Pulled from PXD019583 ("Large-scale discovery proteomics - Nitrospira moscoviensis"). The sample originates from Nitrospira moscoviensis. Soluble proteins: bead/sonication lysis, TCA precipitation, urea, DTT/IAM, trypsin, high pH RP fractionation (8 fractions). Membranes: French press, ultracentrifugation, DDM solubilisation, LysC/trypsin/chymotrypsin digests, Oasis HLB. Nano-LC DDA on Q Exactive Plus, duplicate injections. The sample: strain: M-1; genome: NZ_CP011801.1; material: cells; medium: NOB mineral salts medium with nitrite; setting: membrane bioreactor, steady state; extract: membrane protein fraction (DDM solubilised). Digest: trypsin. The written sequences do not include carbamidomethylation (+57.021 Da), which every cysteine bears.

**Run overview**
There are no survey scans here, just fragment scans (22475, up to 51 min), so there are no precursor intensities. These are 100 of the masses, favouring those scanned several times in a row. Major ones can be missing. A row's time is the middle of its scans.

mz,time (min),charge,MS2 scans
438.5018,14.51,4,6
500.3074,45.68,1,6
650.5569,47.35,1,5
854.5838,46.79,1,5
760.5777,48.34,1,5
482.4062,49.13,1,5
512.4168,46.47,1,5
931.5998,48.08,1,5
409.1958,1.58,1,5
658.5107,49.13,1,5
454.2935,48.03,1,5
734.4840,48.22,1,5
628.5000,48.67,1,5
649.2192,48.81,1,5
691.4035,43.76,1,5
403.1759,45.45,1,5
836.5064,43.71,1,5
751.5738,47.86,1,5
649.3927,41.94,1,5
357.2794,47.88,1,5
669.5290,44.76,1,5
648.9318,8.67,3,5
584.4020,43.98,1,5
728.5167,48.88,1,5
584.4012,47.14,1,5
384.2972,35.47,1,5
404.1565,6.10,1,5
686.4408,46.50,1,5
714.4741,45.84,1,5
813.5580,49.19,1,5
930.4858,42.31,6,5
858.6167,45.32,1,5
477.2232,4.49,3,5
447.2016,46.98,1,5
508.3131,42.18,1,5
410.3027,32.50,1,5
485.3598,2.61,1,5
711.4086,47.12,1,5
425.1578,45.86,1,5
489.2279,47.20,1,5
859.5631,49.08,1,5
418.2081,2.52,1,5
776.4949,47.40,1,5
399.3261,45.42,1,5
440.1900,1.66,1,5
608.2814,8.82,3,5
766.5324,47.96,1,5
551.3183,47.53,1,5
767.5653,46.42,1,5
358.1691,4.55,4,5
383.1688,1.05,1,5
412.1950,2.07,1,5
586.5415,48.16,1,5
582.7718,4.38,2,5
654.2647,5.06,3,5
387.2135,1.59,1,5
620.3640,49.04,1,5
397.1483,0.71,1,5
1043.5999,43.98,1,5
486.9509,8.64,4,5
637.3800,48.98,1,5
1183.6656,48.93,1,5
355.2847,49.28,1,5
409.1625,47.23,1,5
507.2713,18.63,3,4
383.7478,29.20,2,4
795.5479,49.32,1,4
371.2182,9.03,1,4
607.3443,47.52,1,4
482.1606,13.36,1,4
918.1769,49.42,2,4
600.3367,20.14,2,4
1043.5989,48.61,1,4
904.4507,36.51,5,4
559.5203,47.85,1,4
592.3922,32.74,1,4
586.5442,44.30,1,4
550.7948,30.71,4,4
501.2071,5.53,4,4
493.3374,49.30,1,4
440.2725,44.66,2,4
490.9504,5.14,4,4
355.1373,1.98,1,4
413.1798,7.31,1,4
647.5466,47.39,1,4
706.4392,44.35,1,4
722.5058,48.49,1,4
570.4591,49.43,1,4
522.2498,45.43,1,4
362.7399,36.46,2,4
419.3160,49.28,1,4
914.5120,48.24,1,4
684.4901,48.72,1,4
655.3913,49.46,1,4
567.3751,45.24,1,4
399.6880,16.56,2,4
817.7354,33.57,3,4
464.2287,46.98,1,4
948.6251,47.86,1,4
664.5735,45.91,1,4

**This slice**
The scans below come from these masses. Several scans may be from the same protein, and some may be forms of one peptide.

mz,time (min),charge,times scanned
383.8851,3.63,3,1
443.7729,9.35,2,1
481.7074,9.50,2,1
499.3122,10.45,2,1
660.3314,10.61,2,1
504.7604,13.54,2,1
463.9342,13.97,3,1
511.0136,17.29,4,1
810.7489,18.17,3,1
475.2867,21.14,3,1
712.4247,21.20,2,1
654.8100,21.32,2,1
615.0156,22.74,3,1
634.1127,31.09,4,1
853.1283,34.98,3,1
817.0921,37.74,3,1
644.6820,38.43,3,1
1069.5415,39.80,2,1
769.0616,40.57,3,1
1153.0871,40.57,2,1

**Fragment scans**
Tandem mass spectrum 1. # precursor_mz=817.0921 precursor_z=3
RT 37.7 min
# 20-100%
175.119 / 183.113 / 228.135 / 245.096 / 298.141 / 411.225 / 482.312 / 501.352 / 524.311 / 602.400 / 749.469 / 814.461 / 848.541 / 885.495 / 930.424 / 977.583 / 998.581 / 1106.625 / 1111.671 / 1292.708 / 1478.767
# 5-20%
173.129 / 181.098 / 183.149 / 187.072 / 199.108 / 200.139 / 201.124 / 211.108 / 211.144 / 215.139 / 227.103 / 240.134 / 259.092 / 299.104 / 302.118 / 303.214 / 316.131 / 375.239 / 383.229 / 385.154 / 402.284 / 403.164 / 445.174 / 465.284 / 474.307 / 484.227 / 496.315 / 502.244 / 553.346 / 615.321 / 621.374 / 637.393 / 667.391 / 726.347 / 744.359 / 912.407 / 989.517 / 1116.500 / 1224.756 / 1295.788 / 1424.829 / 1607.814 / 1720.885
Sequence: LNPM[Oxidation]GTVLEGEWEEVFTVVRK
Match confidence: almost certain, 99%
Assigned peaks: 200.139 a2 | 211.108 b2-NH3 | 228.135 b2 | 302.118 int PM[Oxidation]G | 303.214 y2 | 375.239 y6²⁺ | 402.284 y3 | 403.164 int PM[Oxidation]GT | 445.174 int EWE | 501.352 y4 | 602.400 y5 | 615.321 int PM[Oxidation]GTVL | 749.469 y6 | 848.541 y7 | 977.583 y8 | 989.517 y17²⁺ | 1106.625 y9 | 1292.708 y10 | 1478.767 y12 | 1607.814 y13 | 1720.885 y14
Another precursor seems to contribute: IPEALILAFNAPPIR (2+), giving 175.119 y1 | 211.144 b2 | 411.225 b4 | 482.312 y4 | 524.311 b5 | 553.346 y5 | 637.393 b6 | 667.391 y6 | 814.461 y7 | 885.495 y8 | 998.581 y9 | 1111.671 y10 | 1224.756 y11 | 1295.788 y12 | 1424.829 y13

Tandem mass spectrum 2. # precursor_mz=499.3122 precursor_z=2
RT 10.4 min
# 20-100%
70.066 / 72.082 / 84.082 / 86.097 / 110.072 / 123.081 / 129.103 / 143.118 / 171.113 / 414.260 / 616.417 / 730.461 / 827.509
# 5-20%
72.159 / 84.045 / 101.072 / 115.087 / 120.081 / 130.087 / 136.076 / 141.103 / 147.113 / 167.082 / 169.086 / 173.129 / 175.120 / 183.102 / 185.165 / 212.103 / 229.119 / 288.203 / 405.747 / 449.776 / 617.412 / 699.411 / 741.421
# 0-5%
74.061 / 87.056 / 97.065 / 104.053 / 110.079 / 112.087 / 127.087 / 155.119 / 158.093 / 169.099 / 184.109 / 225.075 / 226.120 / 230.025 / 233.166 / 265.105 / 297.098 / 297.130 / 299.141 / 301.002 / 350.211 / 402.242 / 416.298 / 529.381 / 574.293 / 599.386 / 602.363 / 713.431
Sequence: VAPNSLLRK
Match confidence: almost certain, 99%
Assigned peaks: 70.066 immonium P | 72.082 immonium V | 84.082 immonium K-NH3 | 86.097 immonium L/I | 87.056 immonium N | 112.087 immonium R-NH3 | 129.103 y1-H2O | 130.087 y1-NH3 | 141.103 int AP-CO | 143.118 a2 | 147.113 y1 | 169.099 int AP | 171.113 b2 | 184.109 int PN-CO | 212.103 int PN | 405.747 y7-NH3²⁺ | 414.260 y7²⁺ | 416.298 y3 | 449.776 y8²⁺ | 529.381 y4 | 599.386 y5-NH3 | 616.417 y5 | 713.431 y6-NH3 | 730.461 y6 | 827.509 y7

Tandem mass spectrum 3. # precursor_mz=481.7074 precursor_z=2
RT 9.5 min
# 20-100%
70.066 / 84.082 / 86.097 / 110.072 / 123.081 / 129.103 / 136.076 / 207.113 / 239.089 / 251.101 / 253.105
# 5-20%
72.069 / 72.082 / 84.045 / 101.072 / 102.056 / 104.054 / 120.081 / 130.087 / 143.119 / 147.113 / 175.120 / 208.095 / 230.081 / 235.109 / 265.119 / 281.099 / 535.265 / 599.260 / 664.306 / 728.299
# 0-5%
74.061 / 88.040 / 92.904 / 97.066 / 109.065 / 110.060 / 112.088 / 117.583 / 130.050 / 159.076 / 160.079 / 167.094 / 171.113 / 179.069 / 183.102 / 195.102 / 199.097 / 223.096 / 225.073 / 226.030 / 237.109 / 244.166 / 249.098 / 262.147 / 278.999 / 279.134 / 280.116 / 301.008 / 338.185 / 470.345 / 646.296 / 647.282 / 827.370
Sequence: AYENM[Oxidation]YR
Match confidence: highly likely, 95%
Assigned peaks: 84.045 immonium E-H2O | 102.056 immonium E | 104.054 immonium M | 112.088 immonium R-NH3 | 136.076 immonium Y | 175.120 y1 | 207.113 a2 | 235.109 b2 | 338.185 y2 | 535.265 y4-CH4SO | 599.260 y4 | 664.306 y5-CH4SO | 728.299 y5 | 827.370 y6-CH4SO

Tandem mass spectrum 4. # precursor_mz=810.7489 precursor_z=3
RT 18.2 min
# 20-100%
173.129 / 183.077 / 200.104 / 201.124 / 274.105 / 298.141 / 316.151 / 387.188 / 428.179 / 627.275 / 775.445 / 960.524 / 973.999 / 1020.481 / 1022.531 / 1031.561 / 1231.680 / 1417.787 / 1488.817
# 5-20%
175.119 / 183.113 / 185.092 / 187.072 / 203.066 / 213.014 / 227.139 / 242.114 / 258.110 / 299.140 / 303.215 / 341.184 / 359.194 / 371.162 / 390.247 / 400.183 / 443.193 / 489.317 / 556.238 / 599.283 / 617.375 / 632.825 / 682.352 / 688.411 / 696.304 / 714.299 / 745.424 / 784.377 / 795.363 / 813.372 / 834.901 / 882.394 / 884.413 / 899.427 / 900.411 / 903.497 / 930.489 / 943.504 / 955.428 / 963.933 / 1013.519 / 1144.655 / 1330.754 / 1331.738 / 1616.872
Sequence: ISDAPSGGEQASVSLAGQSAQVSRK
Match confidence: almost certain, 99%
Assigned peaks: 173.129 a2 | 183.113 b2-H2O | 185.092 int PS | 187.072 int DA | 200.104 int QA | 201.124 b2 | 203.066 int SD | 242.114 int PSG | 258.110 int EQ | 274.105 int SDA | 298.141 b3-H2O | 303.215 y2 | 316.151 b3 | 359.194 a4 | 387.188 b4 | 390.247 y3 | 428.179 int PSGGE | 489.317 y4 | 556.238 int PSGGEQ | 617.375 y5 | 688.411 y6 | 775.445 y7 | 903.497 y8 | 930.489 y19²⁺ | 943.504 y9-NH3 | 960.524 y9 | 973.999 y20²⁺ | 1013.519 y21-H2O²⁺ | 1022.531 y21²⁺ | 1031.561 y10 | 1144.655 y11 | 1231.680 y12 | 1330.754 y13 | 1417.787 y14 | 1488.817 y15 | 1616.872 y16

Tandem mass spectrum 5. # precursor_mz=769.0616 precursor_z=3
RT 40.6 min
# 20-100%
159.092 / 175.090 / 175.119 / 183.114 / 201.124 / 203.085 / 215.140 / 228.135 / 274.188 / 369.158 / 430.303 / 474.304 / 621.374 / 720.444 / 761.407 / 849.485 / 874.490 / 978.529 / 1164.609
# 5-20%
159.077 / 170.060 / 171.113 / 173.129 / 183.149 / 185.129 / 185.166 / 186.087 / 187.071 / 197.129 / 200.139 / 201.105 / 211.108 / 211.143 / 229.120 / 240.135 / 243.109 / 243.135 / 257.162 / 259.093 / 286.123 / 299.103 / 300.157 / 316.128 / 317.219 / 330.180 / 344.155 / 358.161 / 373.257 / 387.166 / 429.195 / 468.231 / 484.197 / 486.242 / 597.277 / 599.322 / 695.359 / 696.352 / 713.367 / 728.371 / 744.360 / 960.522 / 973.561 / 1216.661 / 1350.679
Sequence: LNPMGTVLEGEWEEVFTVVR
Match confidence: almost certain, 99%
Assigned peaks: 159.077 int GT | 159.092 immonium W | 173.129 int TV-CO | 175.119 y1 | 183.114 int TV-H2O | 187.071 int EG | 200.139 a2 | 201.124 int TV | 211.108 b2-NH3 | 215.140 int LE-CO | 228.135 b2 | 229.120 int EV | 243.135 int LE | 257.162 y2-NH3 | 259.093 int EE | 274.188 y2 | 286.123 int PMG | 300.157 int LEG | 316.128 int EW | 358.161 int EEV | 373.257 y3 | 474.304 y4 | 486.242 int PMGTV | 597.277 b6-NH3 | 599.322 int PMGTVL | 621.374 y5 | 695.359 b7-H2O | 713.367 b7 | 720.444 y6 | 849.485 y7 | 960.522 y8-H2O | 978.529 y8 | 1164.609 y9 | 1350.679 y11
Another precursor seems to contribute: AM[Oxidation]LEDIAILTGGQVISEDLGIK (3+), giving 317.219 y3 | 430.303 y4 | 761.407 y7 | 874.490 y8 | 973.561 y9

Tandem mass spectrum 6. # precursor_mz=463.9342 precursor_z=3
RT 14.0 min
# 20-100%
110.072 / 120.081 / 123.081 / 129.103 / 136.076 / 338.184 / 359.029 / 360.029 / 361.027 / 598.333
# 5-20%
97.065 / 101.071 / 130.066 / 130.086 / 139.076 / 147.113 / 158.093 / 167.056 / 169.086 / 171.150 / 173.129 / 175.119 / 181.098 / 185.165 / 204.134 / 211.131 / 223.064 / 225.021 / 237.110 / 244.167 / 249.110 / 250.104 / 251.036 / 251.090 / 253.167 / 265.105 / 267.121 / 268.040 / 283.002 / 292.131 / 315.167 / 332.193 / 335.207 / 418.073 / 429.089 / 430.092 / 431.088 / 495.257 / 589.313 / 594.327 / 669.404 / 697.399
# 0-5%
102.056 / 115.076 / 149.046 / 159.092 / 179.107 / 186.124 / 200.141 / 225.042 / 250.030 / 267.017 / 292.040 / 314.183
Sequence: VIRDNVVVYQGK
Match confidence: almost certain, 99%
Assigned peaks: 101.071 immonium Q | 129.103 y1-H2O | 130.086 y1-NH3 | 136.076 immonium Y | 147.113 y1 | 185.165 a2 | 186.124 y2-H2O | 204.134 y2 | 314.183 y3-H2O | 315.167 y3-NH3 | 332.193 y3 | 495.257 y4 | 589.313 y10²⁺ | 594.327 y5 | 598.333 b5 | 669.404 a6 | 697.399 b6

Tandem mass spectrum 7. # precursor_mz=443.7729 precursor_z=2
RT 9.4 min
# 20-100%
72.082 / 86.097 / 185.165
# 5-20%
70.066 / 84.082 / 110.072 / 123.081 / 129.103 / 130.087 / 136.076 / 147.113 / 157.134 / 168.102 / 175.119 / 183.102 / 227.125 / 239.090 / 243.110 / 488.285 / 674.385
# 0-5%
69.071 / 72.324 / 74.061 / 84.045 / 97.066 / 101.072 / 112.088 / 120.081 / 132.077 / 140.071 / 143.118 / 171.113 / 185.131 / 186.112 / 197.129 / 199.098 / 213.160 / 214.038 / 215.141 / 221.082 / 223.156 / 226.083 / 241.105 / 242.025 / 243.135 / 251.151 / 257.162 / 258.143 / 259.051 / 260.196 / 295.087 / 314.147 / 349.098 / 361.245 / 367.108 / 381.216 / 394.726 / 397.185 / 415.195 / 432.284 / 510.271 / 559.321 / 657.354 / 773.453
Sequence: IVNQATLK
Match confidence: almost certain, 99%
Assigned peaks: 72.082 immonium V | 74.061 immonium T | 84.045 immonium Q-NH3 | 84.082 immonium K-NH3 | 86.097 immonium L/I | 101.072 immonium Q | 129.103 y1-H2O | 130.087 y1-NH3 | 147.113 y1 | 185.165 a2 | 197.129 int TL-H2O | 213.160 b2 | 215.141 int TL | 243.110 int NQ | 260.196 y2 | 314.147 int NQA | 361.245 y3 | 415.195 int NQAT | 432.284 y4 | 657.354 y6-NH3 | 674.385 y6 | 773.453 y7

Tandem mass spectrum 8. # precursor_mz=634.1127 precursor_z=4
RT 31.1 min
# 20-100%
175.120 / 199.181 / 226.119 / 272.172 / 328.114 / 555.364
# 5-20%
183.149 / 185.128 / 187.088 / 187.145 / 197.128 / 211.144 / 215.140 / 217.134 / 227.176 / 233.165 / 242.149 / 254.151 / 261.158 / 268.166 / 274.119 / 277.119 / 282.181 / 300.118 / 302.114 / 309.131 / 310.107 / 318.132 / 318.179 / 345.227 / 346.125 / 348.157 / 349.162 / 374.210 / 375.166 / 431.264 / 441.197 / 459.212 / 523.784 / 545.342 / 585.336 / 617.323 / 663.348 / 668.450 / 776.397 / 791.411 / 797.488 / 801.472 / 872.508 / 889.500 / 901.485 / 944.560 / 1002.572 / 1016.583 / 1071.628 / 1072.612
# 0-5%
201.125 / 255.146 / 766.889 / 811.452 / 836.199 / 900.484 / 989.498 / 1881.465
Sequence: LLAANHLTPAIFEAAQAKEILGNK
Match confidence: highly likely, 90%
Assigned peaks: 199.181 a2 | 227.176 b2 | 261.158 y2 | 318.179 y3 | 431.264 y4 | 801.472 y7 | 872.508 y8 | 1002.572 b10 | 1071.628 y10

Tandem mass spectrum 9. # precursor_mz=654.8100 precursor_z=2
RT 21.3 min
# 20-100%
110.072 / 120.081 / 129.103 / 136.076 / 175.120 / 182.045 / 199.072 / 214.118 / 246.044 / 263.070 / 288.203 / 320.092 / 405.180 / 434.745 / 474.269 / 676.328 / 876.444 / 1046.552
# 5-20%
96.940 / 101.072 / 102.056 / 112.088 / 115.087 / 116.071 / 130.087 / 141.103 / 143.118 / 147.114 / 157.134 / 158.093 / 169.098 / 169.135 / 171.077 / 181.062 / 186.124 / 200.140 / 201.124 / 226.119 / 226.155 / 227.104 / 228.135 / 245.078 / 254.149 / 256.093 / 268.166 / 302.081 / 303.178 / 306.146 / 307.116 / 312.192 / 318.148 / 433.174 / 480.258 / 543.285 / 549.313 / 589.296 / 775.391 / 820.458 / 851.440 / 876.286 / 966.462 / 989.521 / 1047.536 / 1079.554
Sequence: DM[Oxidation]GITVSDADLR
Match confidence: almost certain, 99%
Assigned peaks: 112.088 immonium R-NH3 | 158.093 y1-NH3 | 175.120 y1 | 199.072 b2-CH4SO | 201.124 int TV | 256.093 b3-CH4SO | 263.070 b2 | 288.203 y2 | 302.081 b3-H2O | 318.148 int M[Oxidation]GI | 320.092 b3 | 405.180 a4 | 433.174 b4 | 474.269 y4 | 589.296 y5 | 676.328 y6 | 775.391 y7 | 876.444 y8 | 989.521 y9 | 1046.552 y10

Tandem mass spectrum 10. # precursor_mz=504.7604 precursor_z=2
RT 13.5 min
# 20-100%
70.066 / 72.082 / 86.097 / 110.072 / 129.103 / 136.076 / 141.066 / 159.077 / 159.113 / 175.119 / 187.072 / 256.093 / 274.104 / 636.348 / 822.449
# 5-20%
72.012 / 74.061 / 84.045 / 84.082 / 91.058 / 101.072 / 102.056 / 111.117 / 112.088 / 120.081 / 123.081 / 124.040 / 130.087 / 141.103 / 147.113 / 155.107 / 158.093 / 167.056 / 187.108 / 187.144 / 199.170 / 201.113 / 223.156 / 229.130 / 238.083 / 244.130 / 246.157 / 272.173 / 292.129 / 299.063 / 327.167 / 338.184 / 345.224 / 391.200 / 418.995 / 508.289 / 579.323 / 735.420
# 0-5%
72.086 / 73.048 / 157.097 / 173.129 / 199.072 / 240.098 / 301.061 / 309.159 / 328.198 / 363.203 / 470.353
Sequence: GESVGAYVAR
Match confidence: almost certain, 99%
Assigned peaks: 72.082 immonium V | 84.045 immonium E-H2O | 102.056 immonium E | 112.088 immonium R-NH3 | 129.103 int VG-CO | 136.076 immonium Y | 157.097 int VG | 158.093 y1-NH3 | 159.077 a2 | 159.113 int SV-CO | 175.119 y1 | 187.072 b2 | 187.108 int SV | 229.130 y2-NH3 | 244.130 int SVG | 246.157 y2 | 256.093 b3-H2O | 274.104 b3 | 292.129 int GAY | 328.198 y3-NH3 | 345.224 y3 | 391.200 int VGAY | 508.289 y4 | 579.323 y5 | 636.348 y6 | 735.420 y7 | 822.449 y8

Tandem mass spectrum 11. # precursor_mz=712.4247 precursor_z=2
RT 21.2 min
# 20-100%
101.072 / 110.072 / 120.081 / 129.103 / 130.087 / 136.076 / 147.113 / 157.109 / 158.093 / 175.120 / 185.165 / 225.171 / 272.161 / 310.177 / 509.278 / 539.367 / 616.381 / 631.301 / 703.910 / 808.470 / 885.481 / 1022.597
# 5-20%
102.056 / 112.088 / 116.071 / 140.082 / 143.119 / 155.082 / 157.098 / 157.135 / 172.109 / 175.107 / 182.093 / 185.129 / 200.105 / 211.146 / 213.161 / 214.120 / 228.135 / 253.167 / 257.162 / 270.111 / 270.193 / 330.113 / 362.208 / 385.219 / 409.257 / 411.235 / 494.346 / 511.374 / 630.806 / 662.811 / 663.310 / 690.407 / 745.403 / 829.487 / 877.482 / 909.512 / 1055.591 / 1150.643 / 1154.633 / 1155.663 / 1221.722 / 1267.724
Sequence: RIVGLPGDTIQVR
Match confidence: almost certain, 99%
Assigned peaks: 101.072 immonium Q | 112.088 immonium R-NH3 | 157.109 y1-H2O | 158.093 y1-NH3 | 175.120 y1 | 253.167 b2-NH3 | 257.162 y2-NH3 | 270.111 int PGD | 270.193 b2 | 385.219 y3-NH3 | 409.257 b4-NH3 | 511.374 a5 | 539.367 b5 | 616.381 y5 | 703.910 p-NH3²⁺ | 808.470 b8 | 885.481 y8 | 909.512 b9 | 1022.597 b10 | 1055.591 y10 | 1150.643 b11 | 1154.633 y11 | 1267.724 y12

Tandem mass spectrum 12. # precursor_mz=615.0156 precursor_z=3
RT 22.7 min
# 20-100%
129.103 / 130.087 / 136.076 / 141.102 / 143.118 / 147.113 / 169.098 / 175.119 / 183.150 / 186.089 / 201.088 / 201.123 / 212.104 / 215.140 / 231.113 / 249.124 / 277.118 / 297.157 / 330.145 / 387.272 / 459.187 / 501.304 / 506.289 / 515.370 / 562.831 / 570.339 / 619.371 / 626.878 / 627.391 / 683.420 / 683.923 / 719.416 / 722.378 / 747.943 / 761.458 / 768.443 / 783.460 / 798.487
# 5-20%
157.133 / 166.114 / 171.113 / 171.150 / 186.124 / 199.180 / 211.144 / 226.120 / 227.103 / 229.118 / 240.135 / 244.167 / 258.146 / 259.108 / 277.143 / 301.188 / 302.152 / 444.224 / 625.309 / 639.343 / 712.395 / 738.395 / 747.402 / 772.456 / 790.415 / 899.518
Sequence: EFAELIGQRPADIVRK as its M+1 isotope
Match confidence: almost certain, 99%
Assigned peaks: 129.103 y1-H2O | 130.087 y1-NH3 | 147.113 y1 | 249.124 a2 | 259.108 b2-H2O | 277.118 b2 | 330.145 b3-H2O | 459.187 b4-H2O | 515.370 y4 | 570.339 y10²⁺ | 626.878 y11²⁺ | 683.420 y12²⁺ | 683.923 y12²⁺ 13C | 747.943 y13²⁺ | 783.460 y14²⁺ | 798.487 y7

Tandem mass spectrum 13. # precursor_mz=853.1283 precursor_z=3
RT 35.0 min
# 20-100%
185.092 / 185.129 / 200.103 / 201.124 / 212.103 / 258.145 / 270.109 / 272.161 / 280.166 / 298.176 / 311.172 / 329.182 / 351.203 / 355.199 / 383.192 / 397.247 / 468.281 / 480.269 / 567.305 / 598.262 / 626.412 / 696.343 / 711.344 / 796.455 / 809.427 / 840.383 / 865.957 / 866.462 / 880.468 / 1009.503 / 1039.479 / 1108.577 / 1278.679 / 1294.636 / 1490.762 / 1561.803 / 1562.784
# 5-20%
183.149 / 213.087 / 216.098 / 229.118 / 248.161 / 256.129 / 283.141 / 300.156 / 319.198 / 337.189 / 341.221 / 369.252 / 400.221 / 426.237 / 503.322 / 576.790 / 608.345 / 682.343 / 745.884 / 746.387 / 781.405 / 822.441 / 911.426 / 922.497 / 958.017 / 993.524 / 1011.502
Sequence: TVAPSLVASAVAPDGIVEAIESPAHR
Match confidence: almost certain, 99%
Assigned peaks: 185.092 int PS | 185.129 int AI | 201.124 b2 | 213.087 int PD | 229.118 int VE | 256.129 int APS | 258.145 int VAS | 270.109 int PDG | 272.161 b3 | 280.166 int PSL-H2O | 298.176 int PSL | 300.156 int VEA | 329.182 int VASA | 351.203 b4-H2O | 355.199 int VAPS | 383.192 int VAPD | 397.247 int PSLV | 468.281 int PSLVA | 480.269 y4 | 567.305 y5 | 696.343 y6 | 745.884 y14²⁺ | 746.387 y14²⁺ 13C | 781.405 y15²⁺ | 809.427 y7 | 866.462 y17²⁺ | 880.468 y8 | 1009.503 y9 | 1108.577 y10 | 1278.679 y12 | 1490.762 y14 | 1561.803 y15

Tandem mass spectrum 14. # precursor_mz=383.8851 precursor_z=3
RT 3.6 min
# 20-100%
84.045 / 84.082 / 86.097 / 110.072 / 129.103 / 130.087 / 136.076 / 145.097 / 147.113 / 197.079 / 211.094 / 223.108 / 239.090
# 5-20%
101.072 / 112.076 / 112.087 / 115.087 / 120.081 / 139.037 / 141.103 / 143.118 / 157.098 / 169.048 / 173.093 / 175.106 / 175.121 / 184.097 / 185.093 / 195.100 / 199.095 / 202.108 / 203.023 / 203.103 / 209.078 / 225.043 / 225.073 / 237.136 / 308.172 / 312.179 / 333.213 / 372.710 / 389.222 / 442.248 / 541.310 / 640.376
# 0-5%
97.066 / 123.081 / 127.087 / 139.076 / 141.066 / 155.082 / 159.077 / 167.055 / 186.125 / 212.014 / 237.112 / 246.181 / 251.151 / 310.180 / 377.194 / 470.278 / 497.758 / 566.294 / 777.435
Sequence: TTAVHVAHSVK
Match confidence: almost certain, 99%
Assigned peaks: 84.082 immonium K-NH3 | 110.072 immonium H | 129.103 y1-H2O | 130.087 y1-NH3 | 147.113 y1 | 175.106 a2 | 185.093 b2-H2O | 203.103 b2 | 246.181 y2 | 308.172 int AVH | 312.179 y6-NH3²⁺ | 333.213 y3 | 389.222 y7²⁺ | 470.278 y4 | 541.310 y5 | 640.376 y6 | 777.435 y7

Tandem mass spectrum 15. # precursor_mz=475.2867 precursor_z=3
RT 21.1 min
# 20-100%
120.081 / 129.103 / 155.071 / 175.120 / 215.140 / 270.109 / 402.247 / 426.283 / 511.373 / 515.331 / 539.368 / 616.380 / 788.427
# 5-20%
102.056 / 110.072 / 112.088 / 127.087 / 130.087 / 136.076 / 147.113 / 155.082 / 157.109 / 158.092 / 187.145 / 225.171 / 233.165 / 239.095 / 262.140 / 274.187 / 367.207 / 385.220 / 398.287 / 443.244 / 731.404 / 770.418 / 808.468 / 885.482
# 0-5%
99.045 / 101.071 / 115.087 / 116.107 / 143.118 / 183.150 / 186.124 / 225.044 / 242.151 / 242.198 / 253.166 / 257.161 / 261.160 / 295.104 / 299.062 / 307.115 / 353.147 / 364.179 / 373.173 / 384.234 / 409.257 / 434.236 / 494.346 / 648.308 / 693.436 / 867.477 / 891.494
Same neutral mass as scan 11, in a different charge state and at about the same time. Shared peaks include that scan's b5, b8, y1, y5 and y8.
Sequence: RIVGLPGDTIQVR
Match confidence: almost certain, 99%
Assigned peaks: 101.071 immonium Q | 112.088 immonium R-NH3 | 127.087 b2-NH3²⁺ | 155.082 int PG | 157.109 y1-H2O | 158.092 y1-NH3 | 175.120 y1 | 187.145 int TI-CO | 215.140 int TI | 242.151 int IQ | 242.198 a2 | 253.166 b2-NH3 | 257.161 y2-NH3 | 270.109 int PGD | 274.187 y2 | 384.234 y3-H2O | 385.220 y3-NH3 | 398.287 a4 | 402.247 y3 | 409.257 b4-NH3 | 426.283 b4 | 434.236 y8-H2O²⁺ | 443.244 y8²⁺ | 511.373 a5 | 515.331 y4 | 539.368 b5 | 616.380 y5 | 693.436 b7 | 731.404 y6 | 770.418 y7-H2O | 788.427 y7 | 808.468 b8 | 867.477 y8-H2O | 885.482 y8

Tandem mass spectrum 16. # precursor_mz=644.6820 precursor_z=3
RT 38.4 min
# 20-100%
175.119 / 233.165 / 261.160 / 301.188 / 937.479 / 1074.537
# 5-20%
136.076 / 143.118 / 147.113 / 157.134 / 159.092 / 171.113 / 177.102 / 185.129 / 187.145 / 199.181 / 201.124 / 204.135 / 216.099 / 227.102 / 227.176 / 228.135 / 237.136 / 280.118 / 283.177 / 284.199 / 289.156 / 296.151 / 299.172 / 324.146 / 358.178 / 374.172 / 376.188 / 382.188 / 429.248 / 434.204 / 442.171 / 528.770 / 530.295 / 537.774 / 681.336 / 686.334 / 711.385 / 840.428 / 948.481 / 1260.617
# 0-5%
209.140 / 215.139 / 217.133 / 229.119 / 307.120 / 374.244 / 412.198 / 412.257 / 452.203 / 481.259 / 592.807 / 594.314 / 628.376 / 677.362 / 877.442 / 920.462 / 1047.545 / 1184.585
Sequence: FLLAVQWHPEFLFER
Match confidence: almost certain, 99%
Assigned peaks: 143.118 int AV-CO | 157.134 int LA-CO | 159.092 immonium W | 171.113 int AV | 175.119 y1 | 185.129 int LA | 199.181 int LL-CO | 227.102 int PE | 227.176 int LL | 228.135 int VQ | 233.165 a2 | 261.160 b2 | 284.199 int LAV | 296.151 int WH-CO | 299.172 int AVQ | 324.146 int WH | 374.172 int PEF | 374.244 b3 | 412.257 int LAVQ | 434.204 y3-NH3 | 452.203 int QWH | 528.770 y8-H2O²⁺ | 537.774 y8²⁺ | 686.334 y10-NH3²⁺ | 711.385 y5 | 840.428 y6 | 937.479 y7 | 1074.537 y8 | 1260.617 y9

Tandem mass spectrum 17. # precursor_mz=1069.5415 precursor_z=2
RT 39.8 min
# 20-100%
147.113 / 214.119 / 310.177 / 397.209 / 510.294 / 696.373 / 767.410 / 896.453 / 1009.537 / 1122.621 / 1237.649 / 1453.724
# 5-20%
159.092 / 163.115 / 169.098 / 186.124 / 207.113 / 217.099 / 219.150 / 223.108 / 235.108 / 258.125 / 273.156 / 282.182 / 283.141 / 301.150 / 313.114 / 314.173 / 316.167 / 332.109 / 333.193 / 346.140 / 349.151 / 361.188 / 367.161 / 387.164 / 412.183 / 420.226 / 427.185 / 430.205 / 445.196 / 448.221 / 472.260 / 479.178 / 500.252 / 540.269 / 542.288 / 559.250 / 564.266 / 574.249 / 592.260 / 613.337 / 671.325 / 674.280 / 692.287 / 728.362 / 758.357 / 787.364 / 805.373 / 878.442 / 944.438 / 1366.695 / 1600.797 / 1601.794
Sequence: no reliable match

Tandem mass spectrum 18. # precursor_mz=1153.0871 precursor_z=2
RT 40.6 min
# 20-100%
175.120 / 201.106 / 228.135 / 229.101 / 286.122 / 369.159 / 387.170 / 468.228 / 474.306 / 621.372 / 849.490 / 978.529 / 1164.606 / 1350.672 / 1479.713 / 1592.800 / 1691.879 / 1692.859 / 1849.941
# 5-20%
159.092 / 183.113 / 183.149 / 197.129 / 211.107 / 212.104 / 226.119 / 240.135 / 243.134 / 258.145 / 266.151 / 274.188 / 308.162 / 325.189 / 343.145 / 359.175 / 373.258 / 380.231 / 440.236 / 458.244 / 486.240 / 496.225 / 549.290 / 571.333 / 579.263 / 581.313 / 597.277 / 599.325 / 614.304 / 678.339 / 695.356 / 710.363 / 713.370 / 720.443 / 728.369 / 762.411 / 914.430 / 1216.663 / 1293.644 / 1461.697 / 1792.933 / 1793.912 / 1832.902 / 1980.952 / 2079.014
Same neutral mass as scan 5, in a different charge state and at about the same time. Recurring here: scan 5's y3, y4, y5, y6, y7, y8, y9 and y11.
Sequence: LNPMGTVLEGEWEEVFTVVR
Match confidence: almost certain, 99%
Assigned peaks: 159.092 immonium W | 175.120 y1 | 201.106 int PM-CO | 211.107 b2-NH3 | 212.104 int NP | 228.135 b2 | 229.101 int PM | 240.135 int GTV-H2O | 243.134 int LE | 258.145 int GTV | 274.188 y2 | 286.122 int PMG | 308.162 b3-NH3 | 325.189 b3 | 343.145 int NPM | 373.258 y3 | 387.170 int PMGT | 474.306 y4 | 486.240 int PMGTV | 496.225 b5-NH3 | 597.277 b6-NH3 | 599.325 int PMGTVL | 614.304 b6 | 621.372 y5 | 695.356 b7-H2O | 713.370 b7 | 720.443 y6 | 849.490 y7 | 978.529 y8 | 1164.606 y9 | 1293.644 y10 | 1350.672 y11 | 1461.697 y12-H2O | 1479.713 y12 | 1592.800 y13 | 1691.879 y14 | 1792.933 y15 | 1832.902 y16-NH3 | 1849.941 y16 | 1980.952 y17

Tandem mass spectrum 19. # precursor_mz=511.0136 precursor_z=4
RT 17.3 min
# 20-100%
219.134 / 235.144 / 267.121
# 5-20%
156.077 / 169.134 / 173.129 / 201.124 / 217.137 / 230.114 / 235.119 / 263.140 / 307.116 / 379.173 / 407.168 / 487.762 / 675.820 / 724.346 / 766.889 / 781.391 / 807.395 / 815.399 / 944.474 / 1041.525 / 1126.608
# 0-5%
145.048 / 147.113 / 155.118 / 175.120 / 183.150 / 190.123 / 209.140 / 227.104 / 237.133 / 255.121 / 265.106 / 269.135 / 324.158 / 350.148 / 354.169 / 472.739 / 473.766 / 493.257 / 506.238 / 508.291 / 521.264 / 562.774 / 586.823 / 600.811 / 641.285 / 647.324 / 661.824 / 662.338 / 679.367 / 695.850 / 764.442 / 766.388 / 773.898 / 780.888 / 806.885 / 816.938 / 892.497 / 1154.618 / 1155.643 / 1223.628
Sequence: unknown

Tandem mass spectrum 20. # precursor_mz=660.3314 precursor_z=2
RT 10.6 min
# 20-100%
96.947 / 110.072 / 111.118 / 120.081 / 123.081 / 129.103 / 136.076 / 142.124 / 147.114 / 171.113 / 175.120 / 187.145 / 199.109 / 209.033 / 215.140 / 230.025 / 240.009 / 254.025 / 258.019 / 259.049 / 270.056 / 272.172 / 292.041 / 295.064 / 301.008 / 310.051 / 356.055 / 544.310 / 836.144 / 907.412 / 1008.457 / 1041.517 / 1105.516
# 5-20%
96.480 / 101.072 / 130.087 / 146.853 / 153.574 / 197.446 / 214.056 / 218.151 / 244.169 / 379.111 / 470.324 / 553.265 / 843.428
Sequence: ITPTTM[Oxidation]DPTQAK
Match confidence: almost certain, 99%
Assigned peaks: 101.072 immonium Q | 129.103 y1-H2O | 130.087 y1-NH3 | 147.114 y1 | 187.145 a2 | 215.140 b2 | 218.151 y2 | 544.310 y5 | 553.265 y10²⁺ | 843.428 y8-CH4SO | 907.412 y8 | 1008.457 y9 | 1041.517 y10-CH4SO | 1105.516 y10

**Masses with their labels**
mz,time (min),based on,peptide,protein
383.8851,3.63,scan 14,TTAVHVAHSVK,gamma-glutamyl-gamma-aminobutyrate hydrolase (A0A0K2G6R9)
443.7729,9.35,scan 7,IVNQATLK,gamma-glutamyl-gamma-aminobutyrate hydrolase (A0A0K2G6R9)
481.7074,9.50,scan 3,AYENM[Oxidation]YR,Putative Peptidyl-prolyl cis-trans isomerase D (A0A0K2G8J9)
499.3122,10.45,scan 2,VAPNSLLRK,gamma-glutamyl-gamma-aminobutyrate hydrolase (A0A0K2G6R9)
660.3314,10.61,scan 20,ITPTTM[Oxidation]DPTQAK,oxaA
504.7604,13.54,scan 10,GESVGAYVAR,Thiamine-binding protein domain-containing protein (A0A0K2GB19)
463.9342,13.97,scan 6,VIRDNVVVYQGK,infB
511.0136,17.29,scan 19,no label,-
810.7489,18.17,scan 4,ISDAPSGGEQASVSLAGQSAQVSRK,lepB
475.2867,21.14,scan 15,RIVGLPGDTIQVR,lepB
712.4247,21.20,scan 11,RIVGLPGDTIQVR,lepB
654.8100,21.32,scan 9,DM[Oxidation]GITVSDADLR,Putative Peptidyl-prolyl cis-trans isomerase D (A0A0K2G8J9)
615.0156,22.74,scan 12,EFAELIGQRPADIVRK as its M+1 isotope,infB
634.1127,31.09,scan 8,LLAANHLTPAIFEAAQAKEILGNK,Putative Peptidyl-prolyl cis-trans isomerase D (A0A0K2G8J9)
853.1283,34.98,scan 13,TVAPSLVASAVAPDGIVEAIESPAHR,gamma-glutamyl-gamma-aminobutyrate hydrolase (A0A0K2G6R9)
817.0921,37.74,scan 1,LNPM[Oxidation]GTVLEGEWEEVFTVVRK,Thiamine-binding protein domain-containing protein (A0A0K2GB19)
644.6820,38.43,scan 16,FLLAVQWHPEFLFER,gamma-glutamyl-gamma-aminobutyrate hydrolase (A0A0K2G6R9)
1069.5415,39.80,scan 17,no label,-
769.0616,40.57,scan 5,LNPMGTVLEGEWEEVFTVVR,Thiamine-binding protein domain-containing protein (A0A0K2GB19)
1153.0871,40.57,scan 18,LNPMGTVLEGEWEEVFTVVR,Thiamine-binding protein domain-containing protein (A0A0K2GB19)

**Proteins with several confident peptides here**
- Scans 1, 5, 10 and 18: 3 peptides of Thiamine-binding protein domain-containing protein (NITMOv2_1746, A0A0K2GB19). These scans cover residues 14-23 and 37-57 of its 102 residues.
- Scans 2, 7, 13, 14 and 16: 5 peptides of gamma-glutamyl-gamma-aminobutyrate hydrolase (NITMOv2_0185, A0A0K2G6R9). These scans cover residues 148-175 and 186-226 of its 246 residues.
- Scans 3, 8 and 9: 3 peptides of Putative Peptidyl-prolyl cis-trans isomerase D (NITMOv2_0866, A0A0K2G8J9). These scans cover residues 60-66, 101-112 and 135-158 of its 232 residues.
- Scans 4, 11 and 15: 2 peptides of Signal peptidase I (lepB, A0A0K2GFH6). These scans cover residues 13-37 and 141-153 of its 253 residues.
- Scans 6 and 12: 2 peptides of Translation initiation factor IF-2 (infB, A0A0K2GJQ7). These scans cover residues 266-281 and 779-790 of its 838 residues.